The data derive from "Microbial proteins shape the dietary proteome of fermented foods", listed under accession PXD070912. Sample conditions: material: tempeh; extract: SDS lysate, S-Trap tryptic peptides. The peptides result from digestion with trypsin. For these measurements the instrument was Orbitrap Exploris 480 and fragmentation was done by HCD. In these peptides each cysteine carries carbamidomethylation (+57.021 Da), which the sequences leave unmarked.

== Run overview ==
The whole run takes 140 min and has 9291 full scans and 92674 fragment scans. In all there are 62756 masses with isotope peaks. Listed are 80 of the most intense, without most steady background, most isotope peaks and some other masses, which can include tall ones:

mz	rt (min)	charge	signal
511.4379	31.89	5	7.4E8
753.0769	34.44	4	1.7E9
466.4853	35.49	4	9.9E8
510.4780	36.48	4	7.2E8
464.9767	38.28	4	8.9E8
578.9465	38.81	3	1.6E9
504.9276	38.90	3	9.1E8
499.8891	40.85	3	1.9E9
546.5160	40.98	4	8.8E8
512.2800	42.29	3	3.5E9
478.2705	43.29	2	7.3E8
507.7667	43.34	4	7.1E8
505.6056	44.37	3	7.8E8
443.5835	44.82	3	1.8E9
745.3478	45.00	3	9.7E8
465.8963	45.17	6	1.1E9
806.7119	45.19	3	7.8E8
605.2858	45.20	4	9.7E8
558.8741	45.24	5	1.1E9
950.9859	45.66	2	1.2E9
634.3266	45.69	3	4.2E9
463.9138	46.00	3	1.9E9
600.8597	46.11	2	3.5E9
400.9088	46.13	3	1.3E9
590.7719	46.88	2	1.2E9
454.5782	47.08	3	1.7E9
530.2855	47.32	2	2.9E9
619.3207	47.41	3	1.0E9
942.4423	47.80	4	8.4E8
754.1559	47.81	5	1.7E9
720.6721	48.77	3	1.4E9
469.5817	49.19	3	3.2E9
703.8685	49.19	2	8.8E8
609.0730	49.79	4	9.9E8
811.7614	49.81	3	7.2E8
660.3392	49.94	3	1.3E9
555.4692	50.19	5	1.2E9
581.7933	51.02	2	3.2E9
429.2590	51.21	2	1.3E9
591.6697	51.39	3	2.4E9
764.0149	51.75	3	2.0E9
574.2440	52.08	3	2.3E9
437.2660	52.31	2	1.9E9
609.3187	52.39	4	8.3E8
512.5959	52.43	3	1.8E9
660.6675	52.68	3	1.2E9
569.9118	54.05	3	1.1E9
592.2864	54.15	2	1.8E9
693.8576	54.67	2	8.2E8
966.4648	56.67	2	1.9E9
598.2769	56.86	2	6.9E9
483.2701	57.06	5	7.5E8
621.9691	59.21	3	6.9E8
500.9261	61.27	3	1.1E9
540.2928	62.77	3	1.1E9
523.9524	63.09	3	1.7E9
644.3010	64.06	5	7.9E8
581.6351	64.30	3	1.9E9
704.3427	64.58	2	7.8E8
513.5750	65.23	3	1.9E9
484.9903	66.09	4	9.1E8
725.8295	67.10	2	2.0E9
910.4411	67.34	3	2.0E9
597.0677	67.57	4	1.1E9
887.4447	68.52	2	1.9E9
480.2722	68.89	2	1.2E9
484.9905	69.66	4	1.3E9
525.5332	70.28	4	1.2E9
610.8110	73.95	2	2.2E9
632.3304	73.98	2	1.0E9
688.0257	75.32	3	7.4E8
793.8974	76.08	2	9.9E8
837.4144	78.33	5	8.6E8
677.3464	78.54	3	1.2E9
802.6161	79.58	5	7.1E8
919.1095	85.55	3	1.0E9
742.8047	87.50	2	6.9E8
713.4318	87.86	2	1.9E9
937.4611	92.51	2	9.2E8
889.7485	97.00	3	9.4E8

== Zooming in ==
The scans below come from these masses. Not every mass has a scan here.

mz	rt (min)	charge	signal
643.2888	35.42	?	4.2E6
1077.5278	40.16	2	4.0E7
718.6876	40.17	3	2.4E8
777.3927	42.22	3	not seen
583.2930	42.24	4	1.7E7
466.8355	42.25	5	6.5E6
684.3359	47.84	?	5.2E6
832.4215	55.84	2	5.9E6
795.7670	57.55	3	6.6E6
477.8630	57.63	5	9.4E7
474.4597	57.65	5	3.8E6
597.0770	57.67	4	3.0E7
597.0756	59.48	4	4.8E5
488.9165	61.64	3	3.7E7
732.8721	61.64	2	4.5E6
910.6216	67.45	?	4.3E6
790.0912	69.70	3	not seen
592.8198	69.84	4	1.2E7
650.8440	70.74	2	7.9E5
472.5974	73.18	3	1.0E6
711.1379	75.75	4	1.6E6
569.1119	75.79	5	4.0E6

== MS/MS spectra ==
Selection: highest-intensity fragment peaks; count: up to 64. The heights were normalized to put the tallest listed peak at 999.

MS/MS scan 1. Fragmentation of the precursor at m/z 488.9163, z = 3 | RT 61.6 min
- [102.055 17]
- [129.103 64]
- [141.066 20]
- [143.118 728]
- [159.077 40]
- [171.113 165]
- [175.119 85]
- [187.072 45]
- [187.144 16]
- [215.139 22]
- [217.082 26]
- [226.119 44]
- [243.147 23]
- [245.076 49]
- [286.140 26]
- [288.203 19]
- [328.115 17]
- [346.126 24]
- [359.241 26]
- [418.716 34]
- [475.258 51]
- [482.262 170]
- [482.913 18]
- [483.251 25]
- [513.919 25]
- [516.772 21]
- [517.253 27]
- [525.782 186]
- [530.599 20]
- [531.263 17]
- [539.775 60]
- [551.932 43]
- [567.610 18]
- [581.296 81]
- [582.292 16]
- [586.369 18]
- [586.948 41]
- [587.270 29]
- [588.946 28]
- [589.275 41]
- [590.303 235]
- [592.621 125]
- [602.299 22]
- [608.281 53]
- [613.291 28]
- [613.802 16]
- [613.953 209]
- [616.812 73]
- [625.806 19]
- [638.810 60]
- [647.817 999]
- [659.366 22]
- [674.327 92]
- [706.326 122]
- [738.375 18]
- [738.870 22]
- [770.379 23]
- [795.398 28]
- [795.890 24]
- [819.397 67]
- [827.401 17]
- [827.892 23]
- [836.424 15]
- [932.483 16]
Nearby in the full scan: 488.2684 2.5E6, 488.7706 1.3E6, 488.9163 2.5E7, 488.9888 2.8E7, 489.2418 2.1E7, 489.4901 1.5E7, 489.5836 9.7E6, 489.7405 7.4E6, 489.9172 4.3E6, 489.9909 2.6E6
Proposed sequence: GIDETICTMRLR, probability 99%
Ions assigned: 175.12 [y(1)], 288.20 [y(2)], 836.42 [y(6)], 418.72 [y(6)^2], 475.26 [y(7)^2], 525.78 [y(8)^2], 590.30 [y(9)^2], 647.82 [y(10)^2], 171.11 [b(2)], 286.14 [b(3)], 589.28 [b(10)^2], 659.37 [y(5)-NH3], 819.40 [y(6)-NH3], 932.48 [y(7)-NH3], 516.77 [y(8)-H2O^2], 581.30 [y(9)-H2O^2], 638.81 [y(10)-H2O^2], 143.12 [a(2)], 482.91 [precursor-H2O^3], 187.14 [internal TI-CO], 215.14 [internal TI], 217.08 [internal DE-CO], 245.08 [internal DE], 328.12 [internal DET-H2O], 346.13 [internal DET], 102.06 [immonium E], 483.25 [precursor-H2O^3 iso1]

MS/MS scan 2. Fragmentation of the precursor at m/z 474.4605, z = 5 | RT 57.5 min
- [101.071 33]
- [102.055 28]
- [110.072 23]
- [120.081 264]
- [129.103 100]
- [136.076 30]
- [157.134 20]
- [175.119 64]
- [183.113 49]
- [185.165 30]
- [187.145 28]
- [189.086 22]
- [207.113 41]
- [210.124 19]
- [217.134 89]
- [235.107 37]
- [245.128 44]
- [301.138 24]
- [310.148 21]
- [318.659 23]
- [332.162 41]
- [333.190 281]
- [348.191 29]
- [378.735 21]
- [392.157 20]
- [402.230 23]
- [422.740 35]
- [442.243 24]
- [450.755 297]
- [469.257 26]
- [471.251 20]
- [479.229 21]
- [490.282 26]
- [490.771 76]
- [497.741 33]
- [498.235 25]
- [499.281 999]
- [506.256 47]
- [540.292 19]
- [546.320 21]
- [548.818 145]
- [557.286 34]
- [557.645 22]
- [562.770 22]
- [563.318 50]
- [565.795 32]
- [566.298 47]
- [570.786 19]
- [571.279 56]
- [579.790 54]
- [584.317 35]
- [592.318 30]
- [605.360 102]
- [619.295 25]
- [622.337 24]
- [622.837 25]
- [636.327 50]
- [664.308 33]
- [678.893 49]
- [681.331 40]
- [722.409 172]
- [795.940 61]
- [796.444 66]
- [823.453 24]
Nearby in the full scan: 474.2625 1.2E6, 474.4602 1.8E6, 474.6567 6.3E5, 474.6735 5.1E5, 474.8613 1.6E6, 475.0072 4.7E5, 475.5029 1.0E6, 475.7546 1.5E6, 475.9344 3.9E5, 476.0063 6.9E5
Proposed sequence: [Gln->pyro-Glu]-QVKNNNPFSFLVPPKESQRR, probability 90%
Ions assigned: 175.12 [y(1)], 546.32 [y(4)], 402.23 [y(6)^2], 450.76 [y(7)^2], 499.28 [y(8)^2], 333.19 [y(8)^3], 548.82 [y(9)^2], 605.36 [y(10)^2], 678.89 [y(11)^2], 722.41 [y(12)^2], 795.94 [y(13)^2], 563.32 [y(14)^3], 681.33 [b(6)], 442.24 [y(7)-NH3^2], 490.28 [y(8)-H2O^2], 490.77 [y(8)-NH3^2], 664.31 [b(6)-NH3], 332.16 [b(6)-H2O^2], 497.74 [b(9)-H2O^2], 498.24 [b(9)-NH3^2], 571.28 [b(10)-H2O^2], 183.11 [a(2)], 207.11 [internal FS-CO], 217.13 [internal PF-CO], 235.11 [internal FS], 245.13 [internal PF], 348.19 [internal SFL], 479.23 [internal PFSF], 592.32 [internal PFSFL], 101.07 [immonium Q], 102.06 [immonium E], 120.08 [immonium F], 796.44 [y(13)^2 iso1]

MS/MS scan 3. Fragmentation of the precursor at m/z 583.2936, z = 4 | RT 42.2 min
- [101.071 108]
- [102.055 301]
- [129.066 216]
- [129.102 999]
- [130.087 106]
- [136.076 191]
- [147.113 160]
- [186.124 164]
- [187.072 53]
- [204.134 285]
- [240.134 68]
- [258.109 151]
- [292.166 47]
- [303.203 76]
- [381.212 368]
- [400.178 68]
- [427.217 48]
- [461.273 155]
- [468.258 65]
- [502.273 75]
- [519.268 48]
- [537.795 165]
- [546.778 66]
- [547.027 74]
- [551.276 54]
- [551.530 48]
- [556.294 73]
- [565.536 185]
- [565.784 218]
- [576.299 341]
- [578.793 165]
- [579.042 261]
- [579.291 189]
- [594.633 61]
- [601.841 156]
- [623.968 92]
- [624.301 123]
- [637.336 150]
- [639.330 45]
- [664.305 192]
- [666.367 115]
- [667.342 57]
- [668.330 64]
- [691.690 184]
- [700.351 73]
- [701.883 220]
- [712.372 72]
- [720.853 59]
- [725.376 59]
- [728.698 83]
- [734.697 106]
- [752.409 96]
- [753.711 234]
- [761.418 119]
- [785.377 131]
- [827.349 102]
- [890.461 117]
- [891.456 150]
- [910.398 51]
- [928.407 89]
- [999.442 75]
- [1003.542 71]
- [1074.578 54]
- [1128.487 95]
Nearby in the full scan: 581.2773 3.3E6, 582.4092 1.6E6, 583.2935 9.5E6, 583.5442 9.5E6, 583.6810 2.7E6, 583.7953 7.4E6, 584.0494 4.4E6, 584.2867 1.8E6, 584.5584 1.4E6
Proposed sequence: AGEYKDYTAEKAIEGKDSAVGK, probability 99%
Ions assigned: 147.11 [y(1)], 204.13 [y(2)], 303.20 [y(3)], 461.27 [y(5)], 576.30 [y(6)], 761.42 [y(8)], 381.21 [y(8)^2], 890.46 [y(9)], 1003.54 [y(10)], 502.27 [y(10)^2], 1074.58 [y(11)], 537.80 [y(11)^2], 601.84 [y(12)^2], 666.37 [y(13)^2], 701.88 [y(14)^2], 468.26 [y(14)^3], 752.41 [y(15)^2], 556.29 [y(16)^3], 891.46 [y(17)^2], 594.63 [y(17)^3], 637.34 [y(18)^3], 691.69 [y(19)^3], 734.70 [y(20)^3], 551.28 [y(20)^4], 753.71 [y(21)^3], 565.54 [y(21)^4], 129.07 [b(2)], 258.11 [b(3)], 928.41 [b(8)], 999.44 [b(9)], 1128.49 [b(10)], 720.85 [b(13)^2], 785.38 [b(14)^2], 623.97 [b(17)^3], 129.10 [y(1)-H2O], 130.09 [y(1)-NH3], 186.12 [y(2)-H2O], 910.40 [b(8)-H2O], 101.07 [a(2)], 578.79 [precursor-H2O^4], 579.04 [precursor-NH3^4], 187.07 [internal GE], 292.17 [internal YK], 102.06 [immonium E], 136.08 [immonium Y], 551.53 [y(20)^4 iso1], 565.78 [y(21)^4 iso1], 579.29 [precursor-NH3^4 iso1], 624.30 [b(17)^3 iso1]

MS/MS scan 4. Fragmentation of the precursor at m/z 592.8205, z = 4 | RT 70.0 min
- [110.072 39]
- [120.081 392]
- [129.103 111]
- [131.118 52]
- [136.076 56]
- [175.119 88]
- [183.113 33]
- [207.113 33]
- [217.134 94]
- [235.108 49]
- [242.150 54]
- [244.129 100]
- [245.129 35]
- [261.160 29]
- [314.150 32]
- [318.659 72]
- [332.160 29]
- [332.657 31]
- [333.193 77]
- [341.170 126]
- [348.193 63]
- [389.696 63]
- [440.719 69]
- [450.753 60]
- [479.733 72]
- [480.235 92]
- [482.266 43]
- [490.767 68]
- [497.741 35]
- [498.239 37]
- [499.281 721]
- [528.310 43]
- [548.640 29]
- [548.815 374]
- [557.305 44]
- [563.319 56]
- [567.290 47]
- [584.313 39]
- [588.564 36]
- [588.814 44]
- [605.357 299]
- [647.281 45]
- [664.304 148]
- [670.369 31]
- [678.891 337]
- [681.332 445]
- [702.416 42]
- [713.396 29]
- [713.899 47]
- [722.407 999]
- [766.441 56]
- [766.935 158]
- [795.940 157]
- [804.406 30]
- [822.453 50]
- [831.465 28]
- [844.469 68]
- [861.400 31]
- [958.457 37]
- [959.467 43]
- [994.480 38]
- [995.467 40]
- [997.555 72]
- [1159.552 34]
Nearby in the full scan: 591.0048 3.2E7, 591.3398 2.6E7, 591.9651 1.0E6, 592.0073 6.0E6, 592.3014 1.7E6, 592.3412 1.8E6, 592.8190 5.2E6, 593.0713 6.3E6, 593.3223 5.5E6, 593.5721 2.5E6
Same neutral mass as scan 2, at another charge, but 13 min later. The peaks in common include that scan's y(8)^2, y(8)^3, y(9)^2, y(10)^2, y(11)^2, y(12)^2, y(13)^2 and y(14)^3.
Proposed sequence: [Gln->pyro-Glu]-QVKNNNPFSFLVPPKESQRR, probability 99%
Ions assigned: 175.12 [y(1)], 450.75 [y(7)^2], 997.56 [y(8)], 499.28 [y(8)^2], 333.19 [y(8)^3], 548.82 [y(9)^2], 605.36 [y(10)^2], 678.89 [y(11)^2], 722.41 [y(12)^2], 795.94 [y(13)^2], 844.47 [y(14)^2], 563.32 [y(14)^3], 567.29 [b(5)], 681.33 [b(6)], 341.17 [b(6)^2], 389.70 [b(7)^2], 1159.55 [b(10)], 490.77 [y(8)-NH3^2], 713.40 [y(12)-H2O^2], 713.90 [y(12)-NH3^2], 664.30 [b(6)-NH3], 332.16 [b(6)-H2O^2], 332.66 [b(6)-NH3^2], 994.48 [b(9)-H2O], 995.47 [b(9)-NH3], 497.74 [b(9)-H2O^2], 183.11 [a(2)], 588.56 [precursor-NH3^4], 207.11 [internal FS-CO], 217.13 [internal PF-CO], 235.11 [internal FS], 245.13 [internal PF], 261.16 [internal FL], 348.19 [internal SFL], 120.08 [immonium F], 498.24 [b(9)-H2O^2 iso1], 588.81 [precursor-NH3^4 iso1]

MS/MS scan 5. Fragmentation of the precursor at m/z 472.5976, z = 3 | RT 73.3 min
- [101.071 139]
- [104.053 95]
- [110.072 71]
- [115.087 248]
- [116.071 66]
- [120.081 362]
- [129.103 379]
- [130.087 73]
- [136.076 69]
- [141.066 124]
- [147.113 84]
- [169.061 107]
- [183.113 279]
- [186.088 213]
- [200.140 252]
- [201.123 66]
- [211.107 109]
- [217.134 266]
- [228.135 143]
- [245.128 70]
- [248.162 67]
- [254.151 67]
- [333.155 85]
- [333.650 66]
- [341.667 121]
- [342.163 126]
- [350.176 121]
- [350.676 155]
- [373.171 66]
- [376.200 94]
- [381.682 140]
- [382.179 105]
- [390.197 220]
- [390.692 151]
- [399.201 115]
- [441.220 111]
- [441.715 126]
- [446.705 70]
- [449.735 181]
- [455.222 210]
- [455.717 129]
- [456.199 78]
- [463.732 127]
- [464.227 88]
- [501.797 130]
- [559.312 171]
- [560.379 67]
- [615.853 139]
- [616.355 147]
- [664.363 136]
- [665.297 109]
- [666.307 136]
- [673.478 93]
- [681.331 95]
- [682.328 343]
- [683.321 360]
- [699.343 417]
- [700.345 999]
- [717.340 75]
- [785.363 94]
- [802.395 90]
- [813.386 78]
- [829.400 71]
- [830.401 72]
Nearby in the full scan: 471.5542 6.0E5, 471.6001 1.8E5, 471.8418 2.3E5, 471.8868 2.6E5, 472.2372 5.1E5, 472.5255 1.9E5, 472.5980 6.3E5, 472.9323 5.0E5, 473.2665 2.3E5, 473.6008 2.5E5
Proposed sequence: ANLDDDVIKALTK, probability 90%
Ions assigned: 147.11 [y(1)], 248.16 [y(2)], 560.38 [y(5)], 501.80 [y(9)^2], 559.31 [y(10)^2], 615.85 [y(11)^2], 186.09 [b(2)], 129.10 [y(1)-H2O], 130.09 [y(1)-NH3], 116.07 [y(2)-NH3^2], 664.36 [y(12)-NH3^2], 169.06 [b(2)-NH3], 616.36 [y(11)^2 iso1]

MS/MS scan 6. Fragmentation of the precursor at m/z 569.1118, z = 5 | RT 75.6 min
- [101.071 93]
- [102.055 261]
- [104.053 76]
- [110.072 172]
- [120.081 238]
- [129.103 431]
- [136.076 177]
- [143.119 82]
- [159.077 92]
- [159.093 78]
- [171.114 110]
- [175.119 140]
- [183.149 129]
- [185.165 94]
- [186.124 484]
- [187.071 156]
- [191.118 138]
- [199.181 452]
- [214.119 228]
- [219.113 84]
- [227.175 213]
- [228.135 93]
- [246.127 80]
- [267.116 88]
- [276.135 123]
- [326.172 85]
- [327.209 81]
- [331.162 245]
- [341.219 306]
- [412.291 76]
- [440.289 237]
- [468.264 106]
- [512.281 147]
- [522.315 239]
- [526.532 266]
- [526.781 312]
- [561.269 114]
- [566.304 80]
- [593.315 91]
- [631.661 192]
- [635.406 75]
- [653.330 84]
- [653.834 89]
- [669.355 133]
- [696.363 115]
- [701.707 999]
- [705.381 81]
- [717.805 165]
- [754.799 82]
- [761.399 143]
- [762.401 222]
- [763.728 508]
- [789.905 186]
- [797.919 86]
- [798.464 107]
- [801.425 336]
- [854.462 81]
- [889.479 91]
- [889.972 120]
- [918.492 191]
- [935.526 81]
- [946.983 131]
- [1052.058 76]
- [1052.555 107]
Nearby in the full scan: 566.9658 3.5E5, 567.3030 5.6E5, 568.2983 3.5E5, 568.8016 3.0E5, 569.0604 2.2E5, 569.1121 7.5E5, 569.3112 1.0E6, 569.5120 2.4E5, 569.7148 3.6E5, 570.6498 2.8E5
Proposed sequence: IINVIGEPIDAKGEINTEHYLPIHR, probability 99%
Ions assigned: 175.12 [y(1)], 522.32 [y(4)], 635.41 [y(5)], 798.46 [y(6)], 935.53 [y(7)], 468.26 [y(7)^2], 761.40 [y(12)^2], 789.91 [y(13)^2], 593.32 [y(15)^3], 946.98 [y(16)^2], 631.66 [y(16)^3], 669.36 [y(17)^3], 1052.06 [y(18)^2], 701.71 [y(18)^3], 763.73 [y(20)^3], 801.43 [y(21)^3], 227.18 [b(2)], 341.22 [b(3)], 440.29 [b(4)], 889.48 [b(17)^2], 918.49 [y(7)-NH3], 199.18 [a(2)], 412.29 [a(4)], 143.12 [internal IG-CO], 159.08 [internal GE-CO], 171.11 [internal IG], 186.12 [internal KG], 187.07 [internal GE], 214.12 [internal NV], 228.14 [internal IN], 326.17 [internal PID], 102.06 [immonium E], 110.07 [immonium H], 136.08 [immonium Y], 1052.56 [y(18)^2 iso1]

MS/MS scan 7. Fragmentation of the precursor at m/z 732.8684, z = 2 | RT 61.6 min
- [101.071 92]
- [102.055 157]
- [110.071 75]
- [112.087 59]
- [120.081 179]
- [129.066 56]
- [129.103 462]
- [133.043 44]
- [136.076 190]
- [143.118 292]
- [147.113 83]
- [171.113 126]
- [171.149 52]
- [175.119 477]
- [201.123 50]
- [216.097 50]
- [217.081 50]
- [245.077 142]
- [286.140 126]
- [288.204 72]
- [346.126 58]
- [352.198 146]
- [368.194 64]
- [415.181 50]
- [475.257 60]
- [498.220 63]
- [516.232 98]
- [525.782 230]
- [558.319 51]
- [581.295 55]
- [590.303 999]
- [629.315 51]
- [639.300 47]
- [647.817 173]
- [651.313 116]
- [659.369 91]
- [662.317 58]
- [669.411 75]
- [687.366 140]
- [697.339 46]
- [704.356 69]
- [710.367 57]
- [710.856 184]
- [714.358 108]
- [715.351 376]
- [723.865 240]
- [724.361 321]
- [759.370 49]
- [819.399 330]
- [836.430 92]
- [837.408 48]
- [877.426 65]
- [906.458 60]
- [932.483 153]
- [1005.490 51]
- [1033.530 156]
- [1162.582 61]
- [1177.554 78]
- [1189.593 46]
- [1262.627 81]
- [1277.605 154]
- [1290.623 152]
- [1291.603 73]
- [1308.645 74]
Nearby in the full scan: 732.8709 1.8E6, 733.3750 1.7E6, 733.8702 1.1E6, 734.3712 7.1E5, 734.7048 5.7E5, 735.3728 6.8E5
The same neutral mass as scan 1, at another charge and at about the same time. Recurring here: scan 1's b(3), y(1), y(2), y(6), y(7)^2, y(8)^2, y(9)^2 and y(10)^2.
Proposed sequence: GIDETICTMRLR, probability 99%
Ions assigned: 175.12 [y(1)], 288.20 [y(2)], 836.43 [y(6)], 475.26 [y(7)^2], 525.78 [y(8)^2], 590.30 [y(9)^2], 647.82 [y(10)^2], 704.36 [y(11)^2], 171.11 [b(2)], 286.14 [b(3)], 415.18 [b(4)], 516.23 [b(5)], 629.32 [b(6)], 1290.62 [b(11)], 558.32 [y(4)-NH3], 659.37 [y(5)-NH3], 819.40 [y(6)-NH3], 932.48 [y(7)-NH3], 1033.53 [y(8)-NH3], 1162.58 [y(9)-NH3], 581.30 [y(9)-H2O^2], 1277.61 [y(10)-NH3], 639.30 [y(10)-NH3^2], 498.22 [b(5)-H2O], 143.12 [a(2)], 1262.63 [a(11)], 723.87 [precursor-H2O^2], 724.36 [precursor-NH3^2], 217.08 [internal DE-CO], 245.08 [internal DE], 346.13 [internal DET], 102.06 [immonium E], 112.09 [immonium R-NH3], 133.04 [immonium C(cam)]

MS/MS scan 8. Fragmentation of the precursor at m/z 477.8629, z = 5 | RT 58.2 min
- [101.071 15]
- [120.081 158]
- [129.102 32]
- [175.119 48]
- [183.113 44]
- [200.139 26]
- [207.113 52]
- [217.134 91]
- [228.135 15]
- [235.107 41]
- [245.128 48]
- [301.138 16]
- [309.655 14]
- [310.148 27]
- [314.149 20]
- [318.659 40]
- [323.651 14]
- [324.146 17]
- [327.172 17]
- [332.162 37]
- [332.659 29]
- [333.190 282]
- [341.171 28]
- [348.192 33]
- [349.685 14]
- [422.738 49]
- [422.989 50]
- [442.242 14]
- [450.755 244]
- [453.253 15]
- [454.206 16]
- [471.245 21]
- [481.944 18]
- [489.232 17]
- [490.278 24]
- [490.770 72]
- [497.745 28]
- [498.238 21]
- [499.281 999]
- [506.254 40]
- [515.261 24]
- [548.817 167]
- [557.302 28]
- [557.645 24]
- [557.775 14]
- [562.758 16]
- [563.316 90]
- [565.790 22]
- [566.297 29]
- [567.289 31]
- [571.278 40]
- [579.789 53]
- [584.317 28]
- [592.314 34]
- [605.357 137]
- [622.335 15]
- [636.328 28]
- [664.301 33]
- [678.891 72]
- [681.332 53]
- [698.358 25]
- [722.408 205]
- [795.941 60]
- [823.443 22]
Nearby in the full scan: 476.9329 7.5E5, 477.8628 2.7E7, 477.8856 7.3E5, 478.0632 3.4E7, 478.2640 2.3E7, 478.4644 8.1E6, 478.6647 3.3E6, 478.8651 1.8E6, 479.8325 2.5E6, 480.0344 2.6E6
Relative to scan 2, the neutral mass is about 17.01 Da heavier. The peaks in common include scan 2's y(8)^2, y(8)^3, y(9)^2, y(10)^2, y(11)^2, y(12)^2, y(13)^2 and y(14)^3. Shifted by that mass: scan 2's b(6) to 698.36.
Proposed sequence: QVKNNNPFSFLVPPKESQRR, probability 99%
Ions assigned: 175.12 [y(1)], 450.76 [y(7)^2], 499.28 [y(8)^2], 333.19 [y(8)^3], 548.82 [y(9)^2], 605.36 [y(10)^2], 678.89 [y(11)^2], 722.41 [y(12)^2], 481.94 [y(12)^3], 795.94 [y(13)^2], 563.32 [y(14)^3], 228.14 [b(2)], 584.32 [b(5)], 698.36 [b(6)], 349.69 [b(6)^2], 515.26 [b(9)^2], 442.24 [y(7)-NH3^2], 490.28 [y(8)-H2O^2], 490.77 [y(8)-NH3^2], 567.29 [b(5)-NH3], 681.33 [b(6)-NH3], 341.17 [b(6)-NH3^2], 506.25 [b(9)-H2O^2], 579.79 [b(10)-H2O^2], 636.33 [b(11)-H2O^2], 101.07 [a(1)], 200.14 [a(2)], 207.11 [internal FS-CO], 217.13 [internal PF-CO], 235.11 [internal FS], 245.13 [internal PF], 314.15 [internal PFS-H2O], 332.16 [internal PFS], 348.19 [internal SFL], 592.31 [internal PFSFL], 120.08 [immonium F]

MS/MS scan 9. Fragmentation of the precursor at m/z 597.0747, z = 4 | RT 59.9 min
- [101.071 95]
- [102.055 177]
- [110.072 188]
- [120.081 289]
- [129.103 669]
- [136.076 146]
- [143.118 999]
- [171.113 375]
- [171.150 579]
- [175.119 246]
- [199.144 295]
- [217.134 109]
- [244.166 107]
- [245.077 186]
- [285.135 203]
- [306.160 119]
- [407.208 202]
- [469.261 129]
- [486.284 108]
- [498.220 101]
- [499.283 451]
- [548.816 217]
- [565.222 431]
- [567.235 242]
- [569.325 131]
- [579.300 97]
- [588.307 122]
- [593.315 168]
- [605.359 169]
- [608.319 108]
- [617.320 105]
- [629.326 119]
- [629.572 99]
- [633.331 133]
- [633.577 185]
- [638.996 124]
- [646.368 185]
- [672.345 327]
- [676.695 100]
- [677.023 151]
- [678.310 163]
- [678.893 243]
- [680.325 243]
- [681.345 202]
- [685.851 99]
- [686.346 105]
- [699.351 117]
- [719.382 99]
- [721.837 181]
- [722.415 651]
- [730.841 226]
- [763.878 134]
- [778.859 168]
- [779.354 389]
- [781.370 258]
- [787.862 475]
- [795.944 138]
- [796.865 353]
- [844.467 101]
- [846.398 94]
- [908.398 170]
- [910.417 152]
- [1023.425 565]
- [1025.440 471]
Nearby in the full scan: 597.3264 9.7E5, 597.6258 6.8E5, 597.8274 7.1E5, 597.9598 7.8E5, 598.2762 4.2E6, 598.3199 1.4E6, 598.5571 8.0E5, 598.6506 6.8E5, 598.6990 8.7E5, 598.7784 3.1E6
Same neutral mass as scan 8, at another charge, but 2 min later. Recurring here: that scan's y(1), y(8)^2, y(9)^2, y(10)^2, y(11)^2, y(12)^2 and y(13)^2.
Proposed sequence: QVKNNNPFSFLVPPKESQRR, probability 90%
Ions assigned: 175.12 [y(1)], 499.28 [y(8)^2], 548.82 [y(9)^2], 605.36 [y(10)^2], 678.89 [y(11)^2], 722.42 [y(12)^2], 795.94 [y(13)^2], 844.47 [y(14)^2], 101.07 [a(1)], 102.06 [immonium E], 120.08 [immonium F]

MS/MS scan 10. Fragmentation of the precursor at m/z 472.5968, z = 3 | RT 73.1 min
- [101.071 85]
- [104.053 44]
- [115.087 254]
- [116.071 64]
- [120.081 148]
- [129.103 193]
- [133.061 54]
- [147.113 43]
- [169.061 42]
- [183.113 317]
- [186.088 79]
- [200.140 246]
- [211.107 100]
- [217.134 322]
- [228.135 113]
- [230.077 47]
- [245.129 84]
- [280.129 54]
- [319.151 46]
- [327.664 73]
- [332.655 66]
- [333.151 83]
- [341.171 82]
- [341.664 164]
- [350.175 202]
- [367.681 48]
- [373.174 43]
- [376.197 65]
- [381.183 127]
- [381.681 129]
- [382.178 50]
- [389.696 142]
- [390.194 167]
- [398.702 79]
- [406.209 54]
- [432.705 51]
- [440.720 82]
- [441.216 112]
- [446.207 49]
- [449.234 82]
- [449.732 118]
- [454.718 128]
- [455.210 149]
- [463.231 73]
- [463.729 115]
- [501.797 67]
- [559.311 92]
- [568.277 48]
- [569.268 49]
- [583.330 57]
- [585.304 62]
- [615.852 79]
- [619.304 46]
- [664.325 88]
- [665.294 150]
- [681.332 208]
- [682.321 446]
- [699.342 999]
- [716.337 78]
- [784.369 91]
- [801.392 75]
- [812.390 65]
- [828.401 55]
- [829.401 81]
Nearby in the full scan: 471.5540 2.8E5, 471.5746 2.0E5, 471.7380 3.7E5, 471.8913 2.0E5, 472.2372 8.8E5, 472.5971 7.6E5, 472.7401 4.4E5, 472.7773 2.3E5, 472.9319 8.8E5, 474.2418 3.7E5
Same precursor as scan 5 and at about the same time. Recurring here: that scan's b(2), y(1), y(9)^2, y(10)^2 and y(11)^2.
Proposed sequence: ANLDDDVIKALTK, probability 90%
Ions assigned: 147.11 [y(1)], 501.80 [y(9)^2], 559.31 [y(10)^2], 615.85 [y(11)^2], 186.09 [b(2)], 129.10 [y(1)-H2O], 116.07 [y(2)-NH3^2], 169.06 [b(2)-NH3]

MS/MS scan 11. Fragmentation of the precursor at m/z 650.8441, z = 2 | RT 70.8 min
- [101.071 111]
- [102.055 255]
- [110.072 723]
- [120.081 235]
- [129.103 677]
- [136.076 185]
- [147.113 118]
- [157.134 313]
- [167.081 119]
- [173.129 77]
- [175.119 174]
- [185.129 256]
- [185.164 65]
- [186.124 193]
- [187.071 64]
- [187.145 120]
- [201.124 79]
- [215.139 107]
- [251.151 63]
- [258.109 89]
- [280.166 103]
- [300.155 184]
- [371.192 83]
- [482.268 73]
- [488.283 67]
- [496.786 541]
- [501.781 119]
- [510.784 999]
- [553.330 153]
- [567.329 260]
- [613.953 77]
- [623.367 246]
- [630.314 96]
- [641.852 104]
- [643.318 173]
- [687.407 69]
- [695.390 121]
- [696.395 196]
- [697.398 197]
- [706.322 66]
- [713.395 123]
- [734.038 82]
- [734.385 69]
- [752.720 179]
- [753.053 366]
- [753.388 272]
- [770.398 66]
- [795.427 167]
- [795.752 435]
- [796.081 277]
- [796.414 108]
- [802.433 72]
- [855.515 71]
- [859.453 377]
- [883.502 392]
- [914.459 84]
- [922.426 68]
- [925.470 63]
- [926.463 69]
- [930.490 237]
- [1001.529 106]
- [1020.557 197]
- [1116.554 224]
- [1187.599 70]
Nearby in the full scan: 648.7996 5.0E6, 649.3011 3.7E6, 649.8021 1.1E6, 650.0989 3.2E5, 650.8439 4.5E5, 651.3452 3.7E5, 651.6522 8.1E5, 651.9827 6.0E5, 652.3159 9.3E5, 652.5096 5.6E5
Proposed sequence: LADAAGDLLDAAGK, probability 99%
Ions assigned: 147.11 [y(1)], 687.41 [y(7)], 802.43 [y(8)], 859.45 [y(9)], 930.49 [y(10)], 1001.53 [y(11)], 1116.55 [y(12)], 1187.60 [y(13)], 185.13 [b(2)], 300.16 [b(3)], 371.19 [b(4)], 129.10 [y(1)-H2O], 186.12 [y(2)-H2O], 157.13 [a(2)]

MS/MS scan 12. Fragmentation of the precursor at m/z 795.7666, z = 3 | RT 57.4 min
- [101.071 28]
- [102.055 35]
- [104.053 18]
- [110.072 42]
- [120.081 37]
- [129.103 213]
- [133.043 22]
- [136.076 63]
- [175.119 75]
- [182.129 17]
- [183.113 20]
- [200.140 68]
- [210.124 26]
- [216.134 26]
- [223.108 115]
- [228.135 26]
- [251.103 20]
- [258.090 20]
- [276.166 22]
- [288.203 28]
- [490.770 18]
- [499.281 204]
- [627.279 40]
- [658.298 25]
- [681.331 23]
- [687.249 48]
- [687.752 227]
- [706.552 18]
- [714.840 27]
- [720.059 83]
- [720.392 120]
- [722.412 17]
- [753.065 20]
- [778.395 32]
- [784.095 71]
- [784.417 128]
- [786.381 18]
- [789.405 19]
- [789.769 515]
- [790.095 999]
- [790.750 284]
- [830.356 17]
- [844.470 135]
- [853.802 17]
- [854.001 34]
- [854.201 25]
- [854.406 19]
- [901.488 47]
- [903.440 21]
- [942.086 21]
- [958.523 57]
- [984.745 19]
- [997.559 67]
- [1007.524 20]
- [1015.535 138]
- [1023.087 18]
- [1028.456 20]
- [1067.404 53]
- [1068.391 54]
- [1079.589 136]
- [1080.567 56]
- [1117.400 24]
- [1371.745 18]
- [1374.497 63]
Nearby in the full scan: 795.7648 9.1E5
Same neutral mass as scan 8, at another charge. Recurring here: scan 8's b(2), y(1), y(8)^2 and y(12)^2.
Proposed sequence: QVKNNNPFSFLVPPKESQRR, probability 90%
Ions assigned: 175.12 [y(1)], 997.56 [y(8)], 499.28 [y(8)^2], 722.41 [y(12)^2], 844.47 [y(14)^2], 901.49 [y(15)^2], 958.52 [y(16)^2], 1015.54 [y(17)^2], 1079.59 [y(18)^2], 720.06 [y(18)^3], 228.14 [b(2)], 490.77 [y(8)-NH3^2], 210.12 [b(2)-H2O], 681.33 [b(6)-NH3], 778.40 [b(7)-NH3], 101.07 [a(1)], 200.14 [a(2)], 789.77 [precursor-H2O^3], 790.10 [precursor-NH3^3], 102.06 [immonium E], 120.08 [immonium F], 720.39 [y(18)^3 iso1]

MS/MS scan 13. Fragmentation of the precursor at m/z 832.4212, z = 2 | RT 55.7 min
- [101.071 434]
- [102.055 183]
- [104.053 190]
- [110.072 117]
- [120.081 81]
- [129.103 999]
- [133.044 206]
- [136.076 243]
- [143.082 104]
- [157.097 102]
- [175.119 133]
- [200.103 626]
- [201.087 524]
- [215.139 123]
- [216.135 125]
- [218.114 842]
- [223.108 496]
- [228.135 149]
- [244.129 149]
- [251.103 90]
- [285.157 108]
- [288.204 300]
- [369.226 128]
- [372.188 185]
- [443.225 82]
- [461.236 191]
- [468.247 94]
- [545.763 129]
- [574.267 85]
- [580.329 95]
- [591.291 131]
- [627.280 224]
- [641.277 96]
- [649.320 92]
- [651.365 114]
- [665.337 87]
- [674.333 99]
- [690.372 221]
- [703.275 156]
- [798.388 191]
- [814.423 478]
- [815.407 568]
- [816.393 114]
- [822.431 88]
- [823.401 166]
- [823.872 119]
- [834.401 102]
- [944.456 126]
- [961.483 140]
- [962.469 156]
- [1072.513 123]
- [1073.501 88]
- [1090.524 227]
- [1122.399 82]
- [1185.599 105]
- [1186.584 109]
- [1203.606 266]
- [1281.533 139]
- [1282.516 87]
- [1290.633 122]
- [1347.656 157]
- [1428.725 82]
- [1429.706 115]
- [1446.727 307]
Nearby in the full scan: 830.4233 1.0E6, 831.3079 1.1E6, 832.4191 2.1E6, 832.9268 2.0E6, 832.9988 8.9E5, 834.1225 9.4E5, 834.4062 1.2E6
Proposed sequence: EIKDYGQQQISGVQA, probability 99%
Ions assigned: 218.11 [y(2)], 461.24 [y(5)], 649.32 [b(5)], 834.40 [b(7)], 962.47 [b(8)], 1090.52 [b(9)], 545.76 [b(9)^2], 1203.61 [b(10)], 1290.63 [b(11)], 1347.66 [b(12)], 674.33 [b(12)^2], 1446.73 [b(13)], 200.10 [y(2)-H2O], 201.09 [y(2)-NH3], 443.23 [y(5)-H2O], 468.25 [b(4)-H2O], 816.39 [b(7)-H2O], 944.46 [b(8)-H2O], 1072.51 [b(9)-H2O], 1073.50 [b(9)-NH3], 1185.60 [b(10)-H2O], 1186.58 [b(10)-NH3], 1428.73 [b(13)-H2O], 1429.71 [b(13)-NH3], 102.06 [a(1)], 215.14 [a(2)], 244.13 [internal SGV], 285.16 [internal GVQ], 372.19 [internal SGVQ], 101.07 [immonium Q], 136.08 [immonium Y]

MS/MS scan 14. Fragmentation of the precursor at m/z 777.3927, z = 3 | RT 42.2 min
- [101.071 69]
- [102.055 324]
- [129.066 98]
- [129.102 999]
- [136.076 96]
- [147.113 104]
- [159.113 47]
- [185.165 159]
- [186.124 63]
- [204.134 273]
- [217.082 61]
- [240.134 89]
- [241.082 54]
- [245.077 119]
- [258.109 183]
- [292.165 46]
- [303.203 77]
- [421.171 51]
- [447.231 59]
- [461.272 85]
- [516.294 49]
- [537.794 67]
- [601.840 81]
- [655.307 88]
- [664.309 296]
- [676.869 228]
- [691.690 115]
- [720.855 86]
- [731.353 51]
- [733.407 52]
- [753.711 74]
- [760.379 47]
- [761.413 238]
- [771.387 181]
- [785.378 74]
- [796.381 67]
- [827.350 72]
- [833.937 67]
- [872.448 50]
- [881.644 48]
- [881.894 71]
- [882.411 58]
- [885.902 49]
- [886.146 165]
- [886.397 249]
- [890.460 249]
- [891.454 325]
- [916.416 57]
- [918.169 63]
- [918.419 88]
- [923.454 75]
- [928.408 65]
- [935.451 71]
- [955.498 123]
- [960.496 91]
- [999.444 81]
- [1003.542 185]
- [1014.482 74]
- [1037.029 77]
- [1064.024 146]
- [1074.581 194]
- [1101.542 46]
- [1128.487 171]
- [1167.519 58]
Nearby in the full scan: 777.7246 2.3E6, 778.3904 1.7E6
Same neutral mass as scan 3, in a different charge state and at about the same time. Recurring here: scan 3's y(9), y(10), y(11), y(11)^2, y(12)^2, y(17)^2, y(19)^3 and y(21)^3.
Proposed sequence: AGEYKDYTAEKAIEGKDSAVGK, probability 99%
Ions assigned: 147.11 [y(1)], 204.13 [y(2)], 303.20 [y(3)], 461.27 [y(5)], 761.41 [y(8)], 890.46 [y(9)], 1003.54 [y(10)], 1074.58 [y(11)], 537.79 [y(11)^2], 601.84 [y(12)^2], 833.94 [y(16)^2], 891.45 [y(17)^2], 955.50 [y(18)^2], 1037.03 [y(19)^2], 691.69 [y(19)^3], 1101.54 [y(20)^2], 753.71 [y(21)^3], 129.07 [b(2)], 258.11 [b(3)], 421.17 [b(4)], 928.41 [b(8)], 999.44 [b(9)], 1128.49 [b(10)], 664.31 [b(12)^2], 720.86 [b(13)^2], 785.38 [b(14)^2], 935.45 [b(17)^2], 1014.48 [b(19)^2], 1064.02 [b(20)^2], 129.10 [y(1)-H2O], 186.12 [y(2)-H2O], 872.45 [y(9)-H2O], 655.31 [b(12)-H2O^2], 101.07 [a(2)], 771.39 [precursor-H2O^3], 292.17 [internal YK], 102.06 [immonium E], 136.08 [immonium Y]

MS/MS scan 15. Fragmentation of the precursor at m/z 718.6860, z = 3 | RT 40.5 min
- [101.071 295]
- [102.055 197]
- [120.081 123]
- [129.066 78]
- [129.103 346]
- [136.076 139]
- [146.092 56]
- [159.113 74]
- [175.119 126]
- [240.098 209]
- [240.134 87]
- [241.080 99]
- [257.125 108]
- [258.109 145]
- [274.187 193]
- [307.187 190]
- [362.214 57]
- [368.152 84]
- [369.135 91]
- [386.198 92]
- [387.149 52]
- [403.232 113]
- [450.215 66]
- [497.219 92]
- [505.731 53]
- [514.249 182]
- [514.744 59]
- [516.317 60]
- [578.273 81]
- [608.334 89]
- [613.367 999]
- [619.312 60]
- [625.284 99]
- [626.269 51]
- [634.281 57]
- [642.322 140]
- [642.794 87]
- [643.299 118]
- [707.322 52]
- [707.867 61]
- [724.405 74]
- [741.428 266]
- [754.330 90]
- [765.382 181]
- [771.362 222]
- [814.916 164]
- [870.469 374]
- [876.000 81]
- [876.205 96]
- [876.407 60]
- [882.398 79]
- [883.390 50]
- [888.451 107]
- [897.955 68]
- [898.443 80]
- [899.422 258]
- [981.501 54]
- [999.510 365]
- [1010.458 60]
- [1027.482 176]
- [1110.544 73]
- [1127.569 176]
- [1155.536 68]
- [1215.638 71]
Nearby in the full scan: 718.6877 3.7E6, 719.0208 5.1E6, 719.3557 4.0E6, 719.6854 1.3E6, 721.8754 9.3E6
Proposed sequence: KEQQQEQQQEEQPLEVR, probability 99%
Ions assigned: 175.12 [y(1)], 274.19 [y(2)], 403.23 [y(3)], 516.32 [y(4)], 613.37 [y(5)], 307.19 [y(5)^2], 741.43 [y(6)], 870.47 [y(7)], 999.51 [y(8)], 1127.57 [y(9)], 642.32 [b(5)], 771.36 [b(6)], 899.42 [b(7)], 450.22 [b(7)^2], 1027.48 [b(8)], 514.25 [b(8)^2], 1155.54 [b(9)], 578.27 [b(9)^2], 642.79 [b(10)^2], 707.32 [b(11)^2], 876.41 [b(14)^2], 724.41 [y(6)-NH3], 362.21 [y(6)-H2O^2], 981.50 [y(8)-H2O], 1110.54 [y(9)-NH3], 619.31 [y(10)-H2O^2], 240.13 [b(2)-H2O], 754.33 [b(6)-NH3], 882.40 [b(7)-NH3], 1010.46 [b(8)-NH3], 505.73 [b(8)-NH3^2], 634.28 [b(10)-NH3^2], 240.10 [internal EQ-H2O], 257.13 [internal QQ], 258.11 [internal EQ], 387.15 [internal QEE], 101.07 [immonium Q], 102.06 [immonium E], 643.30 [b(10)^2 iso1]

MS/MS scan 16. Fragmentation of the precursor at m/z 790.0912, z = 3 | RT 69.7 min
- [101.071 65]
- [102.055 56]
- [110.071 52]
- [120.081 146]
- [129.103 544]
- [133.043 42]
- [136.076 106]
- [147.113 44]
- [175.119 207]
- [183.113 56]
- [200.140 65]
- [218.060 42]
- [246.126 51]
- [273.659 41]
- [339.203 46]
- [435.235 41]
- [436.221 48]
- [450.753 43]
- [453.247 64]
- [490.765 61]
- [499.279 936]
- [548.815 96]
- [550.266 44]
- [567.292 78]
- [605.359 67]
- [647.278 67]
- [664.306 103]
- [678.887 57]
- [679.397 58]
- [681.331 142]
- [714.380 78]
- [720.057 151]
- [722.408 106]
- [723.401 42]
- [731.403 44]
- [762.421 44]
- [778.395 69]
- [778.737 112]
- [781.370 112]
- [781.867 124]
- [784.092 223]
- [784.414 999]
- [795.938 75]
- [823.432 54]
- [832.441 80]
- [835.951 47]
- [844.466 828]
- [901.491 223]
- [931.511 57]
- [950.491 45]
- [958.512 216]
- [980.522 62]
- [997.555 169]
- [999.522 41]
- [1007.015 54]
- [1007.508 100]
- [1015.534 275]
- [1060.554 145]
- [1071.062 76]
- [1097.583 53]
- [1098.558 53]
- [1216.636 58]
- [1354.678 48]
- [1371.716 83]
The same neutral mass as scan 4, at another charge and at about the same time. Shared peaks include that scan's y(8), y(8)^2, y(9)^2, y(10)^2, y(11)^2, y(12)^2, y(13)^2 and y(14)^2.
Proposed sequence: [Gln->pyro-Glu]-QVKNNNPFSFLVPPKESQRR, probability 99%
Ions assigned: 175.12 [y(1)], 273.66 [y(4)^2], 450.75 [y(7)^2], 997.56 [y(8)], 499.28 [y(8)^2], 548.82 [y(9)^2], 605.36 [y(10)^2], 678.89 [y(11)^2], 722.41 [y(12)^2], 795.94 [y(13)^2], 844.47 [y(14)^2], 901.49 [y(15)^2], 958.51 [y(16)^2], 1015.53 [y(17)^2], 720.06 [y(18)^3], 339.20 [b(3)], 453.25 [b(4)], 567.29 [b(5)], 681.33 [b(6)], 778.40 [b(7)], 1371.72 [b(12)], 1097.58 [b(19)^2], 980.52 [y(8)-NH3], 490.77 [y(8)-NH3^2], 835.95 [y(14)-NH3^2], 1007.02 [y(17)-NH3^2], 1071.06 [y(18)-NH3^2], 435.24 [b(4)-H2O], 436.22 [b(4)-NH3], 550.27 [b(5)-NH3], 664.31 [b(6)-NH3], 1354.68 [b(12)-NH3], 183.11 [a(2)], 784.09 [precursor-H2O^3], 784.41 [precursor-NH3^3], 101.07 [immonium Q], 102.06 [immonium E], 120.08 [immonium F], 1007.51 [y(17)-NH3^2 iso1]

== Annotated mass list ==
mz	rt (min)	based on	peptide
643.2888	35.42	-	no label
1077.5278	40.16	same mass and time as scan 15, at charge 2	KEQQQEQQQEEQPLEVR
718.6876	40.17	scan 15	KEQQQEQQQEEQPLEVR
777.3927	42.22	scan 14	AGEYKDYTAEKAIEGKDSAVGK
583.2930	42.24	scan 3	AGEYKDYTAEKAIEGKDSAVGK
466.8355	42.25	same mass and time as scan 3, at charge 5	AGEYKDYTAEKAIEGKDSAVGK
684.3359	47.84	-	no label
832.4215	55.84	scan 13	EIKDYGQQQISGVQA
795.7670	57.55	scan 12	QVKNNNPFSFLVPPKESQRR
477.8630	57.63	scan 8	QVKNNNPFSFLVPPKESQRR
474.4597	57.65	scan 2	[Gln->pyro-Glu]-QVKNNNPFSFLVPPKESQRR
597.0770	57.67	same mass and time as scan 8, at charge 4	QVKNNNPFSFLVPPKESQRR
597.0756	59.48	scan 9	QVKNNNPFSFLVPPKESQRR
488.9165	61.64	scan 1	GIDETICTMRLR
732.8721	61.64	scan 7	GIDETICTMRLR
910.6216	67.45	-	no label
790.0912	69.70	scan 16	[Gln->pyro-Glu]-QVKNNNPFSFLVPPKESQRR
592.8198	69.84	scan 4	[Gln->pyro-Glu]-QVKNNNPFSFLVPPKESQRR
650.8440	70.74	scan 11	LADAAGDLLDAAGK
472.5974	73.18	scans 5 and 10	ANLDDDVIKALTK
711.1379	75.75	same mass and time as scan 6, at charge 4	IINVIGEPIDAKGEINTEHYLPIHR
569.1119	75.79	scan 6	IINVIGEPIDAKGEINTEHYLPIHR